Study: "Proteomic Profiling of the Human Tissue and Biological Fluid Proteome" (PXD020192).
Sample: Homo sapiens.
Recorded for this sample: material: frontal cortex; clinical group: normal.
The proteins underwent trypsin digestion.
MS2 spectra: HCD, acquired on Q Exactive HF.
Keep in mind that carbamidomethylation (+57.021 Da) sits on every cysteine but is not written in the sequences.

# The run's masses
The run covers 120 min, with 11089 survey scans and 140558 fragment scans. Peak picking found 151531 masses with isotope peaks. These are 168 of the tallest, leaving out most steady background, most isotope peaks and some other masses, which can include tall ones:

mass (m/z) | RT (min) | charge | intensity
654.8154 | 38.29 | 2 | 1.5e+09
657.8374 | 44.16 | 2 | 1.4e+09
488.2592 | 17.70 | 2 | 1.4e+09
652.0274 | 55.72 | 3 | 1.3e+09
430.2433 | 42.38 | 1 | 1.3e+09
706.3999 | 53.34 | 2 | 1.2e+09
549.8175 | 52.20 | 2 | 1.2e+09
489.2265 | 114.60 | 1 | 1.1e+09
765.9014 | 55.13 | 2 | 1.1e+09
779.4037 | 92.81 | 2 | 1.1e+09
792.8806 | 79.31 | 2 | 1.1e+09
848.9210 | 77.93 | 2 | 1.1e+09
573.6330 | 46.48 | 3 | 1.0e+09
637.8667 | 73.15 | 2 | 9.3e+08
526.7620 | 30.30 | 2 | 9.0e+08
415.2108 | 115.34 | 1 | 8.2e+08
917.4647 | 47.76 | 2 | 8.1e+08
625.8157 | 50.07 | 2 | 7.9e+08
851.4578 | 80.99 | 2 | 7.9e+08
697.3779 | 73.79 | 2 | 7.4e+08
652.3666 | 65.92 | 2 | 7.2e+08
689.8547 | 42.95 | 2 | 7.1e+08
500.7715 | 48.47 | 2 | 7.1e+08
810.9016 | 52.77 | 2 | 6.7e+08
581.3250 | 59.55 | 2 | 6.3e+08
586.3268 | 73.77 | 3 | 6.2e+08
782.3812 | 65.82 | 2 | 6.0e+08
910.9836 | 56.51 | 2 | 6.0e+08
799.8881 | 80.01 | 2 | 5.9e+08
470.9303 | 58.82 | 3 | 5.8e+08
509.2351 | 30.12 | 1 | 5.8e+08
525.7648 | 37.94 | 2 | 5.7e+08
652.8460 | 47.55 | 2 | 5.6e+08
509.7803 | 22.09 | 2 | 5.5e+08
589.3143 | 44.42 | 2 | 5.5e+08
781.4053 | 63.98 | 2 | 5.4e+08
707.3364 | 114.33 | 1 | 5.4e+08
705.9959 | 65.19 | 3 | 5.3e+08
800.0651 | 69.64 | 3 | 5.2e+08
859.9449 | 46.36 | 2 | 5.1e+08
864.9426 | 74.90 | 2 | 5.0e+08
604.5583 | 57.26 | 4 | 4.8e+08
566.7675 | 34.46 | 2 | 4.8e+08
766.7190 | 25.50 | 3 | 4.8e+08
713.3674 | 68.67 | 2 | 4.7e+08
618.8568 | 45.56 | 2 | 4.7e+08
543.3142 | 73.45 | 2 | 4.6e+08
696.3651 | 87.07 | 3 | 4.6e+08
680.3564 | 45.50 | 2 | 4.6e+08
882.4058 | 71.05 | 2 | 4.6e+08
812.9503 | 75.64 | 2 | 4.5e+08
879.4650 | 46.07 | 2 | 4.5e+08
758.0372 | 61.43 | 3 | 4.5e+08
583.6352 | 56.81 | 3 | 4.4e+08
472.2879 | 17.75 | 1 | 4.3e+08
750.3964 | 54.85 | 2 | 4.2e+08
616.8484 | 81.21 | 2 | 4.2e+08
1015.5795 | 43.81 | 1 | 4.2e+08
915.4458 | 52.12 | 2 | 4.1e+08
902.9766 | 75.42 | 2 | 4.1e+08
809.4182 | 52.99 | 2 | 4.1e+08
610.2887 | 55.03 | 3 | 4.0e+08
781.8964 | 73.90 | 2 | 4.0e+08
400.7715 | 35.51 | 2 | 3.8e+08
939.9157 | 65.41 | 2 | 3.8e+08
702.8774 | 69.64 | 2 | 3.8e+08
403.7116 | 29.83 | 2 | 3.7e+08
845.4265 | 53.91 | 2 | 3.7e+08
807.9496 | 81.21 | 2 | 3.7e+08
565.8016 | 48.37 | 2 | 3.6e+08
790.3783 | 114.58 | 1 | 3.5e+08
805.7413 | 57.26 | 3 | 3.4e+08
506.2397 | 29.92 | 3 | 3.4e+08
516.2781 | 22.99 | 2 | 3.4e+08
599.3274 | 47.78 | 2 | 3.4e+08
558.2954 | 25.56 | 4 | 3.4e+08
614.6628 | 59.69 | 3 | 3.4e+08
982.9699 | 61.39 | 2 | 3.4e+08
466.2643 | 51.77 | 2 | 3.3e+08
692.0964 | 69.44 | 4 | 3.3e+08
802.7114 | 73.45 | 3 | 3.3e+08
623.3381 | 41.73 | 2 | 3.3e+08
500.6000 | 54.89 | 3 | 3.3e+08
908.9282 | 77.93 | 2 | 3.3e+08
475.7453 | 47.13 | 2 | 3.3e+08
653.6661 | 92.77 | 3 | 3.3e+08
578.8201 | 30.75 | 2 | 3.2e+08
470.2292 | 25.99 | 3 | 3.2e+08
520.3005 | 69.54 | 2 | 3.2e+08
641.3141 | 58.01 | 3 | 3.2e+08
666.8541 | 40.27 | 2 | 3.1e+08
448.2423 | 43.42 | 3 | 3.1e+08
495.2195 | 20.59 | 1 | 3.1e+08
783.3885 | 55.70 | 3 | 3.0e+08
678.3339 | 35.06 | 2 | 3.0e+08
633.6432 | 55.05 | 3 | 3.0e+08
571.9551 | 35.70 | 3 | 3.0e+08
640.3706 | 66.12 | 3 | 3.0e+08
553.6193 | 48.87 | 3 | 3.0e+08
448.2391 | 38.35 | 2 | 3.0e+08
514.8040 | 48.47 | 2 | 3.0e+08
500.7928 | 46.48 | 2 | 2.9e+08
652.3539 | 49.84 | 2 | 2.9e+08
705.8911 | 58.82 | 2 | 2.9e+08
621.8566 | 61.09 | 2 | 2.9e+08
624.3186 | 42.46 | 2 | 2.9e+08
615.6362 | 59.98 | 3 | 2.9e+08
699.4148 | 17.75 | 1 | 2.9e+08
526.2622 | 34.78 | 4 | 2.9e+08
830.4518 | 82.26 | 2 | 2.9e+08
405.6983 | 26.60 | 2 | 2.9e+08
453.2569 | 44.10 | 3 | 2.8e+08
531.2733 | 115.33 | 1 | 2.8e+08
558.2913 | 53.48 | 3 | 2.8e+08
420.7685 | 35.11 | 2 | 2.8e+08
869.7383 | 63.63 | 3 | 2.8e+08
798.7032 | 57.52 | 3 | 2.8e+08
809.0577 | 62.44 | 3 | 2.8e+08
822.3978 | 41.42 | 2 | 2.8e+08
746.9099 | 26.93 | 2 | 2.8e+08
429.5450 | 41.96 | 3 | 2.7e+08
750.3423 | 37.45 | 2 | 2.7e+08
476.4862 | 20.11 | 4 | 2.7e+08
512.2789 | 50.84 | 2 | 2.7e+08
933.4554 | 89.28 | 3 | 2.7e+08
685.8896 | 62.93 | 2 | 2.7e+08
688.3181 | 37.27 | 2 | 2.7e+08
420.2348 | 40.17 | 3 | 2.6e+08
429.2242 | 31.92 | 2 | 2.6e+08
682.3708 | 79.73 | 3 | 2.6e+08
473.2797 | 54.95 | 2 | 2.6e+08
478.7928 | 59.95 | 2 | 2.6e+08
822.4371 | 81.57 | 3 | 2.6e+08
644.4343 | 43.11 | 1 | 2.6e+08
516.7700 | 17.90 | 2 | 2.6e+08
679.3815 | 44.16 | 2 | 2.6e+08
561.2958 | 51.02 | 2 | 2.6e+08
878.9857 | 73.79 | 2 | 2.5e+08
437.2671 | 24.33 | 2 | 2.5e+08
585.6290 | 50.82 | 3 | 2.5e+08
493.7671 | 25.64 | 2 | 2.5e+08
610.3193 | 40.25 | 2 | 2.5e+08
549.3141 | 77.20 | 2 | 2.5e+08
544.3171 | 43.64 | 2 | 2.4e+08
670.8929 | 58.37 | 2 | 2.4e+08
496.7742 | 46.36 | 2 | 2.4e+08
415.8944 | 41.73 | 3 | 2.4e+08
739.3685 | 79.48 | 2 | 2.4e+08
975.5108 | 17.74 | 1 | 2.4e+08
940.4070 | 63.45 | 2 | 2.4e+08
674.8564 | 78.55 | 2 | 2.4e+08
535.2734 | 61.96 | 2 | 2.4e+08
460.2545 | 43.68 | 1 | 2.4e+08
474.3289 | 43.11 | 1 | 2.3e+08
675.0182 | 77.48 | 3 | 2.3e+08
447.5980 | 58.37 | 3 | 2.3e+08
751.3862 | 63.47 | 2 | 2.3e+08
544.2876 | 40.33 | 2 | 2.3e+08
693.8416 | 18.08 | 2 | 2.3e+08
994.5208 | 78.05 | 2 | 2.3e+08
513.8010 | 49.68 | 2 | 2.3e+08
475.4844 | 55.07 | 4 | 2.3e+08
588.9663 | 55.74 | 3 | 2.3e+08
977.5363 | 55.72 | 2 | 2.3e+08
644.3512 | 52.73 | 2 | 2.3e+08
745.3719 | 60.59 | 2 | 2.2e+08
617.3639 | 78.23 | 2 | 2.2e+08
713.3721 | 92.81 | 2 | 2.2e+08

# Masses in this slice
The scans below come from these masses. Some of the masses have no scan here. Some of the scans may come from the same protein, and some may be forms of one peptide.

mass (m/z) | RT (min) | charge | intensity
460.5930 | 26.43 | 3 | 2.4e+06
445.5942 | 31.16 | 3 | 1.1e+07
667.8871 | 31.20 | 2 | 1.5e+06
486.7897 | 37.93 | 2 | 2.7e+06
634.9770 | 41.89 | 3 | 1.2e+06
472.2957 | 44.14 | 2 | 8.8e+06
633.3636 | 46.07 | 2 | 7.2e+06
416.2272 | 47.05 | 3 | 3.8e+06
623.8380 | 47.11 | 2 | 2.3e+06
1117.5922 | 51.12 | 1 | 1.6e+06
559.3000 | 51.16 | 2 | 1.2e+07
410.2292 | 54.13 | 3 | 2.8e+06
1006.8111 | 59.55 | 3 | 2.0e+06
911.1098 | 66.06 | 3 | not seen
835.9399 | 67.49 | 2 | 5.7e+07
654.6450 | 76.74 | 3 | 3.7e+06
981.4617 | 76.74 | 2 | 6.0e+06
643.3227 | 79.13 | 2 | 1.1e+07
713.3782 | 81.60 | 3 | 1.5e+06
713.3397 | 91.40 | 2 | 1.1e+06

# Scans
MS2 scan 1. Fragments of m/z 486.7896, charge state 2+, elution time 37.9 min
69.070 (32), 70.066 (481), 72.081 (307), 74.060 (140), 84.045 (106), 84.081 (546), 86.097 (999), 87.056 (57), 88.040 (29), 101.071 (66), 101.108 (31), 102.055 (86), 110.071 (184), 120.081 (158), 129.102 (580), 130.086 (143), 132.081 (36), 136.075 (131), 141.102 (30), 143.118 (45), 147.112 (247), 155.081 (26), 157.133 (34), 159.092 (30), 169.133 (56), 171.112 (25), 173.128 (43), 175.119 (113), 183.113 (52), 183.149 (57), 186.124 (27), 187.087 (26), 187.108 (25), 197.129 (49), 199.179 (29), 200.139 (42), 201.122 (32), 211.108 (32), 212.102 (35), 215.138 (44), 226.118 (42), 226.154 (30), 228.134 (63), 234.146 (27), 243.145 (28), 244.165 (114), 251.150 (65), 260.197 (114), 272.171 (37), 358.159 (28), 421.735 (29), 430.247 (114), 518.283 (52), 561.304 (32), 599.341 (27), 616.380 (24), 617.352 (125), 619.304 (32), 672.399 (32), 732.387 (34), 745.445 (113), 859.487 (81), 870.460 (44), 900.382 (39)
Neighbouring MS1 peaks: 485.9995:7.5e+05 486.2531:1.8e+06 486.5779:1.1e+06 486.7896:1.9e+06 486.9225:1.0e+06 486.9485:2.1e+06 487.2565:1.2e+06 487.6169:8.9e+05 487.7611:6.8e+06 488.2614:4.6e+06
Peptide: INKVEELK, 0.99
Source protein: Acyl-CoA-binding protein (DBI, P07108)
Matched peaks:
69.070 32 none
70.066 481 none
72.081 307 imm(V)
74.060 140 none
84.045 106 imm(E-18)
84.081 546 imm(K-17)
86.097 999 imm(L/I)
87.056 57 imm(N)
88.040 29 none
101.071 66 none
101.108 31 imm(K)
102.055 86 imm(E)
110.071 184 none
120.081 158 none
129.102 580 y1-18
130.086 143 y1-17
132.081 36 none
136.075 131 none
141.102 30 none
143.118 45 none
147.112 247 y1
155.081 26 none
157.133 34 none
159.092 30 none
169.133 56 none
171.112 25 none
173.128 43 none
175.119 113 none
183.113 52 none
183.149 57 none
186.124 27 none
187.087 26 none
187.108 25 none
197.129 49 none
199.179 29 none
200.139 42 a2
201.122 32 none
211.108 32 b2-17
212.102 35 none
215.138 44 none
226.118 42 none
226.154 30 none
228.134 63 b2
234.146 27 none
243.145 28 none
244.165 114 none
251.150 65 none
260.197 114 y2
272.171 37 none
358.159 28 int. VEE
421.735 29 y7-17(2+)
430.247 114 y7(2+)
518.283 52 y4
561.304 32 none
599.341 27 y5-18
616.380 24 none
617.352 125 y5
619.304 32 none
672.399 32 none
732.387 34 none
745.445 113 y6
859.487 81 y7
870.460 44 none
900.382 39 none

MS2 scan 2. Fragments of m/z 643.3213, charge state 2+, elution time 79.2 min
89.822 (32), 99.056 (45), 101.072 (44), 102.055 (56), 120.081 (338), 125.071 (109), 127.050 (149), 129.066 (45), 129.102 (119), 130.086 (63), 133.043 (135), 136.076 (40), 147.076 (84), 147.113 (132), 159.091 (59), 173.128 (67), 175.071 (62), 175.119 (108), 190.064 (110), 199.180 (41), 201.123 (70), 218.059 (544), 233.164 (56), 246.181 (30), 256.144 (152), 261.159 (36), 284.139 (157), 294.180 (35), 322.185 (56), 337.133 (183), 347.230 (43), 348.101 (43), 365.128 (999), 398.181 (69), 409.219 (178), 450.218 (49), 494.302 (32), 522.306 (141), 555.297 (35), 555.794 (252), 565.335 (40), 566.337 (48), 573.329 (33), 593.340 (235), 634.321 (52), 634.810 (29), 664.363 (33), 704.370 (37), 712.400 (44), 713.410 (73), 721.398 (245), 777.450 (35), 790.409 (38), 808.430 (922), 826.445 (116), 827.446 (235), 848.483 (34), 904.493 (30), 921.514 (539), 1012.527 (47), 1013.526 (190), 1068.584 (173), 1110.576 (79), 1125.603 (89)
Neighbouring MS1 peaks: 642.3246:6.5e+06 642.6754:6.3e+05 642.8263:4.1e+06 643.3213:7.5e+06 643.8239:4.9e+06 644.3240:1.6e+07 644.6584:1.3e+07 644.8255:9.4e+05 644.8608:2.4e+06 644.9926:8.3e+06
Peptide: CGFLSQALSFR, 0.99
Source protein: Disks large homolog 4 (DLG4, P78352)
Matched peaks:
89.822 32 none
99.056 45 none
101.072 44 imm(Q)
102.055 56 none
120.081 338 imm(F)
125.071 109 none
127.050 149 none
129.066 45 none
129.102 119 none
130.086 63 none
133.043 135 a1
136.076 40 none
147.076 84 none
147.113 132 none
159.091 59 none
173.128 67 int. LS-28
175.071 62 none
175.119 108 y1
190.064 110 a2
199.180 41 none
201.123 70 int. LS
218.059 544 b2
233.164 56 int. FL-28
246.181 30 none
256.144 152 none
261.159 36 int. FL
284.139 157 none
294.180 35 none
322.185 56 y2
337.133 183 a3
347.230 43 none
348.101 43 none
365.128 999 b3
398.181 69 none
409.219 178 y3
450.218 49 none
494.302 32 none
522.306 141 y4
555.297 35 none
555.794 252 none
565.335 40 none
566.337 48 none
573.329 33 none
593.340 235 y5
634.321 52 precursor-18(2+)
634.810 29 precursor-17(2+)
664.363 33 none
704.370 37 y6-17
712.400 44 none
713.410 73 none
721.398 245 y6
777.450 35 none
790.409 38 none
808.430 922 y7
826.445 116 none
827.446 235 none
848.483 34 none
904.493 30 y8-17
921.514 539 y8
1012.527 47 none
1013.526 190 none
1068.584 173 y9
1110.576 79 none
1125.603 89 y10

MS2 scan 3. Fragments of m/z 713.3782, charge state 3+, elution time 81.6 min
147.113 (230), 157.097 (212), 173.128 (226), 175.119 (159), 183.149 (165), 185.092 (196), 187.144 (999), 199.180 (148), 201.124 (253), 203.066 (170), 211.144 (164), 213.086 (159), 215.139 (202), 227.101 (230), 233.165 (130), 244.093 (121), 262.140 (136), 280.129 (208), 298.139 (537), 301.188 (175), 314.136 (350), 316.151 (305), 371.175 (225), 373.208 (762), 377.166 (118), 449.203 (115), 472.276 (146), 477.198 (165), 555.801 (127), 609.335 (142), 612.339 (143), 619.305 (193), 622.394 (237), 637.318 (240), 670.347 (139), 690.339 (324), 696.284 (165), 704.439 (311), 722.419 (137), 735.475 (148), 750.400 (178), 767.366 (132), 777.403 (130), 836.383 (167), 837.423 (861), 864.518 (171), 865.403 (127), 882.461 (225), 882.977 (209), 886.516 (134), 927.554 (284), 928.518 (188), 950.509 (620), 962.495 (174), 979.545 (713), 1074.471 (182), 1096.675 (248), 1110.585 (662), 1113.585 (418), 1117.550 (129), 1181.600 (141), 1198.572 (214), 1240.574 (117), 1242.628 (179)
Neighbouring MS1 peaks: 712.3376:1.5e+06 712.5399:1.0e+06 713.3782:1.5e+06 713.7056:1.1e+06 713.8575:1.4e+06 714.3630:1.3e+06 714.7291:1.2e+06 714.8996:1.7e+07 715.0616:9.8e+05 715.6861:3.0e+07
Peptide: TICPLCNTTELLLHVPEK, 0.90
Source protein: Protein piccolo (PCLO, Q9Y6V0)
Matched peaks:
147.113 230 y1
157.097 212 none
173.128 226 none
175.119 159 none
183.149 165 none
185.092 196 none
187.144 999 a2
199.180 148 none
201.124 253 none
203.066 170 none
211.144 164 none
213.086 159 none
215.139 202 b2
227.101 230 none
233.165 130 none
244.093 121 none
262.140 136 none
280.129 208 none
298.139 537 none
301.188 175 none
314.136 350 none
316.151 305 none
371.175 225 none
373.208 762 y3
377.166 118 none
449.203 115 none
472.276 146 y4
477.198 165 none
555.801 127 none
609.335 142 y5
612.339 143 none
619.305 193 none
622.394 237 none
637.318 240 none
670.347 139 none
690.339 324 none
696.284 165 none
704.439 311 none
722.419 137 y6
735.475 148 none
750.400 178 none
767.366 132 none
777.403 130 y13(2+)
836.383 167 none
837.423 861 none
864.518 171 none
865.403 127 none
882.461 225 none
882.977 209 none
886.516 134 none
927.554 284 none
928.518 188 none
950.509 620 none
962.495 174 y16(2+)
979.545 713 none
1074.471 182 none
1096.675 248 none
1110.585 662 none
1113.585 418 none
1117.550 129 none
1181.600 141 none
1198.572 214 none
1240.574 117 none
1242.628 179 none

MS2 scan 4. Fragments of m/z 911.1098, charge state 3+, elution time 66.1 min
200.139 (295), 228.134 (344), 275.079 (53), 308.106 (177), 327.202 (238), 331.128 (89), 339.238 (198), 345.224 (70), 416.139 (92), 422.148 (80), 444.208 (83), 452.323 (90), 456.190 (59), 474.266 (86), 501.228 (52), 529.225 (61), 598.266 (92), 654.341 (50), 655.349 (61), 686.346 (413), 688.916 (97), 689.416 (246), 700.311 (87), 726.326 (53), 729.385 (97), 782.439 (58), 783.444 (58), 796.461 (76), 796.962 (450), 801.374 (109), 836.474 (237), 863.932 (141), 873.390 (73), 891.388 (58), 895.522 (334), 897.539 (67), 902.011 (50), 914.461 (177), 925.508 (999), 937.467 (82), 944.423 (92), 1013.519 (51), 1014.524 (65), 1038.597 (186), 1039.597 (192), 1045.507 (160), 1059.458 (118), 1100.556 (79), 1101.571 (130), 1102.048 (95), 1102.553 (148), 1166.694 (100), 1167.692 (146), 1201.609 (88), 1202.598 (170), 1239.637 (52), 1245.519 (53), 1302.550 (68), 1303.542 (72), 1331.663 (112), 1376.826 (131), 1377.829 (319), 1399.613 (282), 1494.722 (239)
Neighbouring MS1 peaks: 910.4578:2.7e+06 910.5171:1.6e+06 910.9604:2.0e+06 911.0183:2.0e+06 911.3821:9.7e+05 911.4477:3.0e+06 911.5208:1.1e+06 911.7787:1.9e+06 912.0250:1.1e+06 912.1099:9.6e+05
Peptide: ANDDLLSEFPDKFGSCVPHTTRPK, 0.90
Source protein: Disks large homolog 4 (DLG4, P78352)
Matched peaks:
200.139 295 none
228.134 344 none
275.079 53 none
308.106 177 none
327.202 238 none
331.128 89 none
339.238 198 none
345.224 70 none
416.139 92 b4
422.148 80 none
444.208 83 none
452.323 90 none
456.190 59 none
474.266 86 none
501.228 52 a5
529.225 61 b5
598.266 92 none
654.341 50 none
655.349 61 none
686.346 413 none
688.916 97 none
689.416 246 none
700.311 87 none
726.326 53 none
729.385 97 none
782.439 58 none
783.444 58 none
796.461 76 none
796.962 450 none
801.374 109 none
836.474 237 y7
863.932 141 y15(2+)
873.390 73 none
891.388 58 none
895.522 334 none
897.539 67 none
902.011 50 none
914.461 177 none
925.508 999 none
937.467 82 y16(2+)
944.423 92 none
1013.519 51 none
1014.524 65 none
1038.597 186 none
1039.597 192 none
1045.507 160 y18(2+)
1059.458 118 none
1100.556 79 none
1101.571 130 none
1102.048 95 y19(2+)
1102.553 148 y19(2+) isotope
1166.694 100 none
1167.692 146 none
1201.609 88 none
1202.598 170 none
1239.637 52 y11
1245.519 53 none
1302.550 68 none
1303.542 72 none
1331.663 112 none
1376.826 131 none
1377.829 319 none
1399.613 282 none
1494.722 239 none
Further peaks fit a co-eluting peptide: FCNPGWDAFQGACYK (2+), giving b2 308.11, b3 422.15, y5 598.27, y6 726.33, y7 873.39, y8 944.42, y9 1059.46, y11 1302.55, y12 1399.61

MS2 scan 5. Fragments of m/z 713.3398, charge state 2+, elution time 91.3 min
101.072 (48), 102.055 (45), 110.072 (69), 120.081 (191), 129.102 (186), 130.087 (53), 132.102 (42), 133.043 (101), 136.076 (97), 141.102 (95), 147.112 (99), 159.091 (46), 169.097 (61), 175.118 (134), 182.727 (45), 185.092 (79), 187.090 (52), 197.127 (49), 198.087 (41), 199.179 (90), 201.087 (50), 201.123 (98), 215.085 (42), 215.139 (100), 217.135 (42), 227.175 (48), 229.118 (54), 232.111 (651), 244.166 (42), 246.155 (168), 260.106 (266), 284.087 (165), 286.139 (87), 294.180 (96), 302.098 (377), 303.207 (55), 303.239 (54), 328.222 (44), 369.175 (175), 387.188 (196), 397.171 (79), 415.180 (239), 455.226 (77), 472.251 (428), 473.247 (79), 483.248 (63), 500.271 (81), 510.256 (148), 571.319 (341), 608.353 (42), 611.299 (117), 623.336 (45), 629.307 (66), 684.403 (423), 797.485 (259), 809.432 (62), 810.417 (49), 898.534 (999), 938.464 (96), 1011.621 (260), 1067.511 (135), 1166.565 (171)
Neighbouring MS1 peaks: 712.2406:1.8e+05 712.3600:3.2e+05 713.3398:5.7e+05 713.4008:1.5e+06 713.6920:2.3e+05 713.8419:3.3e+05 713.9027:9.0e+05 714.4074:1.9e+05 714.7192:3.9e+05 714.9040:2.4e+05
Peptide: CVVEEWLSEFK, 0.99
Source protein: Hyccin 2 (HYCC2, Q8IXS8)
Matched peaks:
101.072 48 none
102.055 45 imm(E)
110.072 69 none
120.081 191 imm(F)
129.102 186 y1-18
130.087 53 y1-17
132.102 42 none
133.043 101 a1
136.076 97 none
141.102 95 none
147.112 99 y1
159.091 46 imm(W)
169.097 61 none
175.118 134 none
182.727 45 none
185.092 79 none
187.090 52 none
197.127 49 none
198.087 41 none
199.179 90 none
201.087 50 none
201.123 98 none
215.085 42 none
215.139 100 none
217.135 42 none
227.175 48 none
229.118 54 none
232.111 651 a2
244.166 42 none
246.155 168 none
260.106 266 b2
284.087 165 none
286.139 87 none
294.180 96 y2
302.098 377 none
303.207 55 none
303.239 54 none
328.222 44 none
369.175 175 none
387.188 196 none
397.171 79 none
415.180 239 none
455.226 77 none
472.251 428 none
473.247 79 none
483.248 63 none
500.271 81 none
510.256 148 y4
571.319 341 none
608.353 42 none
611.299 117 none
623.336 45 y5
629.307 66 none
684.403 423 none
797.485 259 none
809.432 62 y6
810.417 49 none
898.534 999 none
938.464 96 y7
1011.621 260 none
1067.511 135 y8
1166.565 171 y9
Further peaks fit a co-eluting peptide: EGDLITLLVPEAR (2+), giving y1 175.12, y2 246.16, b3 302.10, b4 415.18, y4 472.25, y5 571.32, y6 684.40, y7 797.49, y8 898.53, y9 1011.62

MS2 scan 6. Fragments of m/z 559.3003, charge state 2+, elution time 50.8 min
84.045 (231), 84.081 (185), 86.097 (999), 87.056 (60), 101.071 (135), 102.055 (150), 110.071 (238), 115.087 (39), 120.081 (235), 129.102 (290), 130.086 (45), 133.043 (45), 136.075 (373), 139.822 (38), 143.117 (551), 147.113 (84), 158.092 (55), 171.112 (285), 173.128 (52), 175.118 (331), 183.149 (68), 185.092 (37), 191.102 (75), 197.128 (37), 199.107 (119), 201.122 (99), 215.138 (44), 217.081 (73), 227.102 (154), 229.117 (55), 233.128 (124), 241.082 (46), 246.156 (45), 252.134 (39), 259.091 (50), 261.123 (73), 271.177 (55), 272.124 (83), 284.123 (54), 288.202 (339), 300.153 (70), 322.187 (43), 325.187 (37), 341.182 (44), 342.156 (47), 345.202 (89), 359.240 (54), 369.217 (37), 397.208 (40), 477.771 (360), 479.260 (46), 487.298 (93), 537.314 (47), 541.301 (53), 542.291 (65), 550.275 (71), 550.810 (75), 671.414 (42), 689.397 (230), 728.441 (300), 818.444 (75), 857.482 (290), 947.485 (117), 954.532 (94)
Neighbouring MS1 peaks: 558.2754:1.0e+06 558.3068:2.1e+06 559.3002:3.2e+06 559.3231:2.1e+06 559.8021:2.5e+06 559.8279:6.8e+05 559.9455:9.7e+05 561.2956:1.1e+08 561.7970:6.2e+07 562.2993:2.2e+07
Peptide: AVEEPLNAFK, 0.98
Source protein: Leukocyte surface antigen CD47 (CD47, Q08722)
Matched peaks:
84.045 231 imm(E-18)
84.081 185 imm(K-17)
86.097 999 imm(L/I)
87.056 60 imm(N)
101.071 135 none
102.055 150 imm(E)
110.071 238 none
115.087 39 none
120.081 235 imm(F)
129.102 290 y1-18
130.086 45 y1-17
133.043 45 none
136.075 373 none
139.822 38 none
143.117 551 a2
147.113 84 y1
158.092 55 none
171.112 285 b2
173.128 52 none
175.118 331 none
183.149 68 none
185.092 37 none
191.102 75 none
197.128 37 none
199.107 119 none
201.122 99 none
215.138 44 none
217.081 73 none
227.102 154 none
229.117 55 none
233.128 124 none
241.082 46 none
246.156 45 none
252.134 39 none
259.091 50 none
261.123 73 none
271.177 55 none
272.124 83 none
284.123 54 none
288.202 339 none
300.153 70 b3
322.187 43 none
325.187 37 int. PLN
341.182 44 none
342.156 47 none
345.202 89 y6(2+)
359.240 54 none
369.217 37 none
397.208 40 none
477.771 360 none
479.260 46 y4
487.298 93 none
537.314 47 none
541.301 53 none
542.291 65 none
550.275 71 none
550.810 75 none
671.414 42 none
689.397 230 y6
728.441 300 none
818.444 75 y7
857.482 290 none
947.485 117 y8
954.532 94 none

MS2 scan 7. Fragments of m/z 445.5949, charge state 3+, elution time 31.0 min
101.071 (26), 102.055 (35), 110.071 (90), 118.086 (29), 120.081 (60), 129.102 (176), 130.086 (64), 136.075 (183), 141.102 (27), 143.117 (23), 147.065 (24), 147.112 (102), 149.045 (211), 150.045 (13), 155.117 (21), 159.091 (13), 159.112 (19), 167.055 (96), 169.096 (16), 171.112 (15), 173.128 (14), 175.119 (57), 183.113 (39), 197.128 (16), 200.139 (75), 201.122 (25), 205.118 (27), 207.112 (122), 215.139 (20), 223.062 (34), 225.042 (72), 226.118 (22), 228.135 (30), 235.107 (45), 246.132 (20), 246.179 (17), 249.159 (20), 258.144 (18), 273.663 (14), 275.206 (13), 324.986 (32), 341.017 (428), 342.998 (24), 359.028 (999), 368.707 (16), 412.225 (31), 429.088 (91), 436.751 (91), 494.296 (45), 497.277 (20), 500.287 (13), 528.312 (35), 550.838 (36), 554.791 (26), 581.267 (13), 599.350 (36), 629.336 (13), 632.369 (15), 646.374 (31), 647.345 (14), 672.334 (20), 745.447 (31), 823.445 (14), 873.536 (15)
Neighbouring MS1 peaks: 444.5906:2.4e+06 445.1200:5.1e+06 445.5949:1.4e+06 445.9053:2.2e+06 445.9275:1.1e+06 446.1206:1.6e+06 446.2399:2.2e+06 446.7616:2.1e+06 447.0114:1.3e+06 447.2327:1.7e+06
Peptide: AYINKVEELKK, 0.99
Source protein: Acyl-CoA-binding protein (DBI, P07108)
Matched peaks:
101.071 26 none
102.055 35 imm(E)
110.071 90 none
118.086 29 none
120.081 60 none
129.102 176 y1-18
130.086 64 y1-17
136.075 183 imm(Y)
141.102 27 none
143.117 23 none
147.065 24 none
147.112 102 y1
149.045 211 none
150.045 13 none
155.117 21 none
159.091 13 none
159.112 19 none
167.055 96 none
169.096 16 none
171.112 15 none
173.128 14 none
175.119 57 none
183.113 39 none
197.128 16 none
200.139 75 none
201.122 25 none
205.118 27 none
207.112 122 a2
215.139 20 none
223.062 34 none
225.042 72 none
226.118 22 none
228.135 30 none
235.107 45 b2
246.132 20 none
246.179 17 none
249.159 20 none
258.144 18 none
273.663 14 none
275.206 13 y2
324.986 32 none
341.017 428 none
342.998 24 none
359.028 999 none
368.707 16 none
412.225 31 none
429.088 91 none
436.751 91 none
494.296 45 y8(2+)
497.277 20 none
500.287 13 none
528.312 35 none
550.838 36 y9(2+)
554.791 26 none
581.267 13 none
599.350 36 none
629.336 13 none
632.369 15 y10(2+)
646.374 31 y5
647.345 14 none
672.334 20 none
745.447 31 y6
823.445 14 none
873.536 15 y7

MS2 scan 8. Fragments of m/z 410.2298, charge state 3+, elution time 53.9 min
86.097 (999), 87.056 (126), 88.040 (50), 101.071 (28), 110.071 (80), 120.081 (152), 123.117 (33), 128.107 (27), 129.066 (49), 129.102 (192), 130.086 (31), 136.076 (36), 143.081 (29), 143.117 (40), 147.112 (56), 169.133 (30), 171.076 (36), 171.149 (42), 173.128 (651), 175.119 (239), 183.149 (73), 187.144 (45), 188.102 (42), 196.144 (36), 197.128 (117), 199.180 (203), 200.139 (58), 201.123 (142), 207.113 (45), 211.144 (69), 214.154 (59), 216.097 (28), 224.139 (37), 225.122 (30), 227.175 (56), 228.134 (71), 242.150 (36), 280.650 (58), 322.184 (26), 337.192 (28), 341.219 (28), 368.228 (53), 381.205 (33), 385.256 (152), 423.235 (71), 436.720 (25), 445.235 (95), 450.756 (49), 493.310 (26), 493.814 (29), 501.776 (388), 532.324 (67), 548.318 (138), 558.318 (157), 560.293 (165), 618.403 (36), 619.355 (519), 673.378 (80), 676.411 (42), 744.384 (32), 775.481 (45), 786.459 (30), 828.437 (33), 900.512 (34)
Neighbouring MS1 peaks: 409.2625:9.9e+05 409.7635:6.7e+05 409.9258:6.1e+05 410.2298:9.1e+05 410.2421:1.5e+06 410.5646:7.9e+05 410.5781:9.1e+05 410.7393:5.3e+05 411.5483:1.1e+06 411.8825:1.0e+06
Peptide: NTINLIHTFR, 0.99
Source protein: Actin-related protein 2/3 complex subunit 2 (ARPC2, O15144)
Matched peaks:
86.097 999 imm(L/I)
87.056 126 a1
88.040 50 none
101.071 28 none
110.071 80 imm(H)
120.081 152 imm(F)
123.117 33 none
128.107 27 none
129.066 49 none
129.102 192 none
130.086 31 none
136.076 36 none
143.081 29 none
143.117 40 none
147.112 56 none
169.133 30 none
171.076 36 none
171.149 42 none
173.128 651 none
175.119 239 y1
183.149 73 none
187.144 45 none
188.102 42 a2
196.144 36 none
197.128 117 none
199.180 203 none
200.139 58 none
201.123 142 none
207.113 45 none
211.144 69 none
214.154 59 none
216.097 28 b2
224.139 37 none
225.122 30 none
227.175 56 none
228.134 71 none
242.150 36 none
280.650 58 y4(2+)
322.184 26 y2
337.192 28 y5(2+)
341.219 28 int. INL
368.228 53 none
381.205 33 none
385.256 152 none
423.235 71 y3
436.720 25 none
445.235 95 none
450.756 49 y7(2+)
493.310 26 none
493.814 29 none
501.776 388 none
532.324 67 none
548.318 138 none
558.318 157 none
560.293 165 y4
618.403 36 none
619.355 519 none
673.378 80 y5
676.411 42 none
744.384 32 none
775.481 45 none
786.459 30 y6
828.437 33 none
900.512 34 y7

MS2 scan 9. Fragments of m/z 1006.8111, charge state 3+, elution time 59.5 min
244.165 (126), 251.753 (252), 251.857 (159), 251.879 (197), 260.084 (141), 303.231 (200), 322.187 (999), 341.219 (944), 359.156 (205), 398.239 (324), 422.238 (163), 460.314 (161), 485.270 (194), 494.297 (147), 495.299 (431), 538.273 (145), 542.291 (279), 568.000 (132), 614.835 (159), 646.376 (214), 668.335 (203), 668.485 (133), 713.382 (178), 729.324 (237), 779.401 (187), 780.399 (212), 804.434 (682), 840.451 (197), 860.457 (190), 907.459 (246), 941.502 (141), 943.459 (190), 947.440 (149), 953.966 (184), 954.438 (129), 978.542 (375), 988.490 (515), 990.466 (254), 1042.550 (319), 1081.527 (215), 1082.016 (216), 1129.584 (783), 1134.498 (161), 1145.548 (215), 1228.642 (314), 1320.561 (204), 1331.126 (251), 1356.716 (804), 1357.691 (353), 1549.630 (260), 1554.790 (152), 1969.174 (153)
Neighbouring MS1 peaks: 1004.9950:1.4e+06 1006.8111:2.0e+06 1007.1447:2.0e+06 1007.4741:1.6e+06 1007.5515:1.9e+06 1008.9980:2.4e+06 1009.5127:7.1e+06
Peptide: VGDSPCLGAGGYADNDIGAVSTTGHGESILK, 0.99
Source protein: Isoaspartyl peptidase/L-asparaginase (ASRGL1, Q7L266)
Matched peaks:
244.165 126 none
251.753 252 none
251.857 159 none
251.879 197 none
260.084 141 none
303.231 200 none
322.187 999 none
341.219 944 int. IGAV
359.156 205 b4
398.239 324 none
422.238 163 none
460.314 161 y4
485.270 194 none
494.297 147 none
495.299 431 none
538.273 145 none
542.291 279 none
568.000 132 none
614.835 159 y12(2+)
646.376 214 y6
668.335 203 none
668.485 133 none
713.382 178 none
729.324 237 b7
779.401 187 none
780.399 212 none
804.434 682 none
840.451 197 y8
860.457 190 none
907.459 246 y18(2+)
941.502 141 y9
943.459 190 none
947.440 149 none
953.966 184 none
954.438 129 none
978.542 375 none
988.490 515 none
990.466 254 none
1042.550 319 y10
1081.527 215 y22(2+)
1082.016 216 none
1129.584 783 y11
1134.498 161 b12
1145.548 215 y24(2+)
1228.642 314 y12
1320.561 204 b14
1331.126 251 none
1356.716 804 y14
1357.691 353 none
1549.630 260 b16
1554.790 152 none
1969.174 153 none

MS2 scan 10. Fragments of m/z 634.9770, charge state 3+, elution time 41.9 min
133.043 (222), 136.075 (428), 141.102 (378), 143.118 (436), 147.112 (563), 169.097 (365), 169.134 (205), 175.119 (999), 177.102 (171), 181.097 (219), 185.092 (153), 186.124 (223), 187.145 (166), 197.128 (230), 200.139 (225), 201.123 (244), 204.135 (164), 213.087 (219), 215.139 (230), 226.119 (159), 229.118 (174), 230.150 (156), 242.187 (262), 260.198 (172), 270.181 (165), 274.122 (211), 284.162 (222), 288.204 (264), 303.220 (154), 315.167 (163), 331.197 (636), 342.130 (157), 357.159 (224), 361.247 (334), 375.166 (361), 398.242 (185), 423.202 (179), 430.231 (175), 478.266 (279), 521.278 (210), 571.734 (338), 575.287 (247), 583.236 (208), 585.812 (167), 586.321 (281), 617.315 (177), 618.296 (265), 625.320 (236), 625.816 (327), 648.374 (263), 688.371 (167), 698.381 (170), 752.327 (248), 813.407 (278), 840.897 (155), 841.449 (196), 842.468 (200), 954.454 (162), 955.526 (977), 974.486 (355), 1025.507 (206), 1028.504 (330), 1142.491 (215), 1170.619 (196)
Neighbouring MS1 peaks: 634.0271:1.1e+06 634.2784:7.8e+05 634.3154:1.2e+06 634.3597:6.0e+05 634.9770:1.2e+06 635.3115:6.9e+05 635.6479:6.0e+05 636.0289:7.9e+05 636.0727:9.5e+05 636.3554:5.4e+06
Peptide: RVHSDSETDDIGFIPSK, 0.90
Source protein: Disks large homolog 4 (DLG4, P78352)
Matched peaks:
133.043 222 none
136.075 428 none
141.102 378 none
143.118 436 none
147.112 563 y1
169.097 365 none
169.134 205 none
175.119 999 none
177.102 171 none
181.097 219 none
185.092 153 none
186.124 223 none
187.145 166 none
197.128 230 none
200.139 225 none
201.123 244 none
204.135 164 none
213.087 219 none
215.139 230 none
226.119 159 none
229.118 174 none
230.150 156 none
242.187 262 none
260.198 172 none
270.181 165 none
274.122 211 none
284.162 222 none
288.204 264 none
303.220 154 none
315.167 163 none
331.197 636 y3
342.130 157 none
357.159 224 none
361.247 334 none
375.166 361 none
398.242 185 none
423.202 179 none
430.231 175 y8-17(2+)
478.266 279 none
521.278 210 none
571.734 338 b10(2+)
575.287 247 none
583.236 208 none
585.812 167 none
586.321 281 none
617.315 177 none
618.296 265 none
625.320 236 none
625.816 327 none
648.374 263 y6
688.371 167 none
698.381 170 none
752.327 248 none
813.407 278 none
840.897 155 none
841.449 196 none
842.468 200 none
954.454 162 none
955.526 977 none
974.486 355 y9-17
1025.507 206 none
1028.504 330 none
1142.491 215 b10
1170.619 196 none

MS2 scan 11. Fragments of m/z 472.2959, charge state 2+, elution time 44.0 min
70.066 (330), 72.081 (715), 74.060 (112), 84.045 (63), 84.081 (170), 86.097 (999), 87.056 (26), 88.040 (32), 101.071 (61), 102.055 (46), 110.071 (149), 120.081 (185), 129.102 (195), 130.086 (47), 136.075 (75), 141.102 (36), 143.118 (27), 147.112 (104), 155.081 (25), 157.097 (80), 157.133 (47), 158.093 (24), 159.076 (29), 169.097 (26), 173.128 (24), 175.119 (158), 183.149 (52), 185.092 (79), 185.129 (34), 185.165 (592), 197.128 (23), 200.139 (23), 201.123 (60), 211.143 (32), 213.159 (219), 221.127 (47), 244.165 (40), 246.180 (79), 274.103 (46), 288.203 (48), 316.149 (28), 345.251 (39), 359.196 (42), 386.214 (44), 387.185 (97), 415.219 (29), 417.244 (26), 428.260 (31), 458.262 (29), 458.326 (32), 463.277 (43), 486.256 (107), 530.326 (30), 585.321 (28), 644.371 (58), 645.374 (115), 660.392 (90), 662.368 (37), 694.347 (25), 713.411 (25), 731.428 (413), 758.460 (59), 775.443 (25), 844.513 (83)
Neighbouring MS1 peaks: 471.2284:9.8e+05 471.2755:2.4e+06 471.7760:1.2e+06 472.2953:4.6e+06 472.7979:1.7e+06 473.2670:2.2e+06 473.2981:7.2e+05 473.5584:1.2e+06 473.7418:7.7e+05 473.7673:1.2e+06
Peptide: VLASDLVVK, 0.99
Source protein: NAD(P) transhydrogenase, mitochondrial (NNT, Q13423)
Matched peaks:
70.066 330 none
72.081 715 imm(V)
74.060 112 none
84.045 63 none
84.081 170 imm(K-17)
86.097 999 imm(L/I)
87.056 26 none
88.040 32 imm(D)
101.071 61 none
102.055 46 none
110.071 149 none
120.081 185 none
129.102 195 y1-18
130.086 47 y1-17
136.075 75 none
141.102 36 none
143.118 27 none
147.112 104 y1
155.081 25 none
157.097 80 none
157.133 47 int. LA-28
158.093 24 none
159.076 29 int. AS
169.097 26 none
173.128 24 none
175.119 158 none
183.149 52 none
185.092 79 none
185.129 34 int. LA
185.165 592 a2
197.128 23 none
200.139 23 none
201.123 60 none
211.143 32 none
213.159 219 b2
221.127 47 none
244.165 40 none
246.180 79 y2
274.103 46 int. ASD
288.203 48 none
316.149 28 int. SDL
345.251 39 y3
359.196 42 none
386.214 44 none
387.185 97 int. LASD
415.219 29 int. SDLV
417.244 26 none
428.260 31 none
458.262 29 a5
458.326 32 none
463.277 43 none
486.256 107 b5
530.326 30 none
585.321 28 none
644.371 58 none
645.374 115 none
660.392 90 y6
662.368 37 none
694.347 25 none
713.411 25 y7-18
731.428 413 y7
758.460 59 none
775.443 25 none
844.513 83 y8

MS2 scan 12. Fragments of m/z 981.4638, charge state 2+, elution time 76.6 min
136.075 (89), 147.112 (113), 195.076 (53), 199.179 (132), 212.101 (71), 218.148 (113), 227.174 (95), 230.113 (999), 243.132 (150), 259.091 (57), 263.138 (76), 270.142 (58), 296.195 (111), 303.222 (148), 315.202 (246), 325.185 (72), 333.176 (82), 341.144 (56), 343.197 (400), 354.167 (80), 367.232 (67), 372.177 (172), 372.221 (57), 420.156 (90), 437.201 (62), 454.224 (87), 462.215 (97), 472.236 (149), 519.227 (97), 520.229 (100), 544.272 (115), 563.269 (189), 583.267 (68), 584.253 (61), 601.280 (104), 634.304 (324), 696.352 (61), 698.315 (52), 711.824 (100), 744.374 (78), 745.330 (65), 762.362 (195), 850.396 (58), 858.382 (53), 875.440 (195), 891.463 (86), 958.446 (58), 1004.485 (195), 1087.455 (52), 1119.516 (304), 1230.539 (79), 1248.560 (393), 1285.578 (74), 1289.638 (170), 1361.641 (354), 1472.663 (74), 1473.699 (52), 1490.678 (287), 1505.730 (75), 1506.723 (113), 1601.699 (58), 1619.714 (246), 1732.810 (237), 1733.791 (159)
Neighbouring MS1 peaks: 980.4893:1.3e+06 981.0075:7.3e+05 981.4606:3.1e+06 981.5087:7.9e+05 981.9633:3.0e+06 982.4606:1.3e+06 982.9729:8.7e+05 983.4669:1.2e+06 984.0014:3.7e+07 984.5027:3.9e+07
Peptide: TQLEELEDELQATEDAK, 0.99
Source protein: Myosin-10 (MYH10, P35580) (or a close relative)
Matched peaks:
136.075 89 none
147.112 113 y1
195.076 53 none
199.179 132 none
212.101 71 b2-18
218.148 113 y2
227.174 95 none
230.113 999 b2
243.132 150 int. LE
259.091 57 int. EE
263.138 76 none
270.142 58 none
296.195 111 none
303.222 148 none
315.202 246 a3
325.185 72 b3-18
333.176 82 y3
341.144 56 none
343.197 400 b3
354.167 80 int. LEE-18
367.232 67 none
372.177 172 int. LEE
372.221 57 none
420.156 90 none
437.201 62 none
454.224 87 b4-18
462.215 97 y4
472.236 149 b4
519.227 97 none
520.229 100 none
544.272 115 none
563.269 189 y5
583.267 68 b5-18
584.253 61 b5-17
601.280 104 b5
634.304 324 y6
696.352 61 b6-18
698.315 52 none
711.824 100 none
744.374 78 none
745.330 65 y7-17
762.362 195 y7
850.396 58 none
858.382 53 none
875.440 195 y8
891.463 86 none
958.446 58 b8
1004.485 195 y9
1087.455 52 none
1119.516 304 y10
1230.539 79 y11-18
1248.560 393 y11
1285.578 74 none
1289.638 170 none
1361.641 354 y12
1472.663 74 y13-18
1473.699 52 none
1490.678 287 y13
1505.730 75 none
1506.723 113 none
1601.699 58 y14-18
1619.714 246 y14
1732.810 237 y15
1733.791 159 none

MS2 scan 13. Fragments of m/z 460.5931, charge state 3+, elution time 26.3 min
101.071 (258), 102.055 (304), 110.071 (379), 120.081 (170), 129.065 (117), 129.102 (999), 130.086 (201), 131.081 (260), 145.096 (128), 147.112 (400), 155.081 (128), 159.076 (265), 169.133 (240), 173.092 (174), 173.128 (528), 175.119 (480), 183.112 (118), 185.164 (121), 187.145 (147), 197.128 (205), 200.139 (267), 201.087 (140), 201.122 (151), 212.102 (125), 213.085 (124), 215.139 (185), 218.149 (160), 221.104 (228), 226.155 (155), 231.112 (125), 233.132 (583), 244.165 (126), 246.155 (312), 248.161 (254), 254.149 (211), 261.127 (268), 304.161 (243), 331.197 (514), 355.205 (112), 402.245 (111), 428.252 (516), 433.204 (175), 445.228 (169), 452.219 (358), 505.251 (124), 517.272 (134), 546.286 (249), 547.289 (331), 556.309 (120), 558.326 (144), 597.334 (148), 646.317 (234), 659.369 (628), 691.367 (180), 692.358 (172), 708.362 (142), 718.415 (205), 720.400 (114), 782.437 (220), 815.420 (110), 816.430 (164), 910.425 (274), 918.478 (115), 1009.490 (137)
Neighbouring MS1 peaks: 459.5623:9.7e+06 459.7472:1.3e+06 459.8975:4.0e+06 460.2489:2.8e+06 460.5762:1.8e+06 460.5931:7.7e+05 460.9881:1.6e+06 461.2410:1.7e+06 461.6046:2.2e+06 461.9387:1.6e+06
Peptide: KLDAQVQELHAK, 0.90
Source protein: Myosin-10 (MYH10, P35580)
Matched peaks:
101.071 258 imm(Q)
102.055 304 imm(E)
110.071 379 imm(H)
120.081 170 none
129.065 117 none
129.102 999 y1-18
130.086 201 y1-17
131.081 260 none
145.096 128 none
147.112 400 y1
155.081 128 none
159.076 265 none
169.133 240 none
173.092 174 none
173.128 528 none
175.119 480 none
183.112 118 none
185.164 121 none
187.145 147 none
197.128 205 none
200.139 267 y2-18
201.087 140 none
201.122 151 y2-17
212.102 125 none
213.085 124 none
215.139 185 none
218.149 160 y2
221.104 228 none
226.155 155 none
231.112 125 none
233.132 583 none
244.165 126 none
246.155 312 none
248.161 254 none
254.149 211 none
261.127 268 none
304.161 243 none
331.197 514 none
355.205 112 y3
402.245 111 none
428.252 516 b4
433.204 175 none
445.228 169 none
452.219 358 none
505.251 124 none
517.272 134 none
546.286 249 none
547.289 331 none
556.309 120 b5
558.326 144 none
597.334 148 y5
646.317 234 none
659.369 628 none
691.367 180 none
692.358 172 none
708.362 142 y6-17
718.415 205 none
720.400 114 none
782.437 220 none
815.420 110 none
816.430 164 none
910.425 274 none
918.478 115 none
1009.490 137 none

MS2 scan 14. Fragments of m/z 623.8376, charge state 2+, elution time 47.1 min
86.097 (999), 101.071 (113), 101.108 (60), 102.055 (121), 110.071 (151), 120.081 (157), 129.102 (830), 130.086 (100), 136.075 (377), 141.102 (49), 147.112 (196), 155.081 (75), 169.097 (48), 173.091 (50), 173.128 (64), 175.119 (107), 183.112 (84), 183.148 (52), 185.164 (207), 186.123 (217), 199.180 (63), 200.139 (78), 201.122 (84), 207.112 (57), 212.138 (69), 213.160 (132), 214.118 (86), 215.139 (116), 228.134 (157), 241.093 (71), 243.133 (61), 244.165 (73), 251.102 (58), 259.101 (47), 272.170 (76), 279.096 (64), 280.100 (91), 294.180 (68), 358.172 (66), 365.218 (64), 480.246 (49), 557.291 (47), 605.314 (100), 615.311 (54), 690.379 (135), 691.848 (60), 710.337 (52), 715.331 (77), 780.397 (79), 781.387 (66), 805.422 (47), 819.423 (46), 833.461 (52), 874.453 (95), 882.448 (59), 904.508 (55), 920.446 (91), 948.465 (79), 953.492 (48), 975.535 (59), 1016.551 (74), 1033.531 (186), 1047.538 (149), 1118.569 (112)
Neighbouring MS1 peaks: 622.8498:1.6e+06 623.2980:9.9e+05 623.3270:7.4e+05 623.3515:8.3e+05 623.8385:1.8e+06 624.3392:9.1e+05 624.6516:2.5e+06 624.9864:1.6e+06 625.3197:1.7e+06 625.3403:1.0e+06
Peptide: KAVEEPLN(deam)AFK, 0.98
Source protein: Leukocyte surface antigen CD47 (CD47, Q08722)
Matched peaks:
86.097 999 imm(L/I)
101.071 113 none
101.108 60 a1
102.055 121 imm(E)
110.071 151 none
120.081 157 imm(F)
129.102 830 y1-18
130.086 100 y1-17
136.075 377 none
141.102 49 none
147.112 196 y1
155.081 75 none
169.097 48 none
173.091 50 none
173.128 64 none
175.119 107 none
183.112 84 b2-17
183.148 52 none
185.164 207 none
186.123 217 none
199.180 63 none
200.139 78 b2
201.122 84 none
207.112 57 none
212.138 69 none
213.160 132 none
214.118 86 none
215.139 116 none
228.134 157 none
241.093 71 none
243.133 61 none
244.165 73 none
251.102 58 none
259.101 47 none
272.170 76 none
279.096 64 none
280.100 91 none
294.180 68 y2
358.172 66 none
365.218 64 y3
480.246 49 y4
557.291 47 b5
605.314 100 none
615.311 54 none
690.379 135 y6
691.848 60 none
710.337 52 none
715.331 77 none
780.397 79 none
781.387 66 none
805.422 47 none
819.423 46 y7
833.461 52 none
874.453 95 none
882.448 59 b8
904.508 55 none
920.446 91 none
948.465 79 y8
953.492 48 b9
975.535 59 none
1016.551 74 none
1033.531 186 none
1047.538 149 y9
1118.569 112 y10

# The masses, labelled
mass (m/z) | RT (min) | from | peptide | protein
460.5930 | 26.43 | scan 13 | KLDAQVQELHAK | MYH10
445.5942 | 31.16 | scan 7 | AYINKVEELKK | DBI
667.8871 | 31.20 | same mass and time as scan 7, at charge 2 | AYINKVEELKK | DBI
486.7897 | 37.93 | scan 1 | INKVEELK | DBI
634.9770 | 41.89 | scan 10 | RVHSDSETDDIGFIPSK | DLG4
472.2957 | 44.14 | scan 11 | VLASDLVVK | NNT
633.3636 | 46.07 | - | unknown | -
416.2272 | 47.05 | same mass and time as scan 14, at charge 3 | KAVEEPLN(deam)AFK | CD47
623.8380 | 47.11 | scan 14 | KAVEEPLN(deam)AFK | CD47
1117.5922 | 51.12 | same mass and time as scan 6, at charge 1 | AVEEPLNAFK | CD47
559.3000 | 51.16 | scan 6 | AVEEPLNAFK | CD47
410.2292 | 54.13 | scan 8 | NTINLIHTFR | ARPC2
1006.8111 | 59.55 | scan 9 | VGDSPCLGAGGYADNDIGAVSTTGHGESILK | ASRGL1
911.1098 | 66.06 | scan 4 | ANDDLLSEFPDKFGSCVPHTTRPK | DLG4
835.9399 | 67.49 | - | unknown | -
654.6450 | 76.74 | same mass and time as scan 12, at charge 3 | TQLEELEDELQATEDAK | MYH10 (or a close relative)
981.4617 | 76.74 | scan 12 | TQLEELEDELQATEDAK | MYH10 (or a close relative)
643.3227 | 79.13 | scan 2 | CGFLSQALSFR | DLG4
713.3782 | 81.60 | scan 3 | TICPLCNTTELLLHVPEK | PCLO
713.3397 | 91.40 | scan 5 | CVVEEWLSEFK | HYCC2

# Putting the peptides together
- Scans 1 and 7: 2 peptides of Acyl-CoA-binding protein (DBI, P07108). These scans cover residues 73-83 of its 87 residues.
- Scans 2, 4 and 10: 3 peptides of Disks large homolog 4 (DLG4, P78352). These scans cover residues 445-455, 475-491 and 547-570 of its 724 residues.
- Scans 6 and 14: 2 peptides of Leukocyte surface antigen CD47 (CD47, Q08722). These scans cover residues 304-314 of its 323 residues.
- Scans 12 and 13: 2 peptides of Myosin-10 (MYH10, P35580). These scans cover residues 1256-1267 and 1546-1562 of its 1976 residues. 1 of the peptides could also come from a close relative.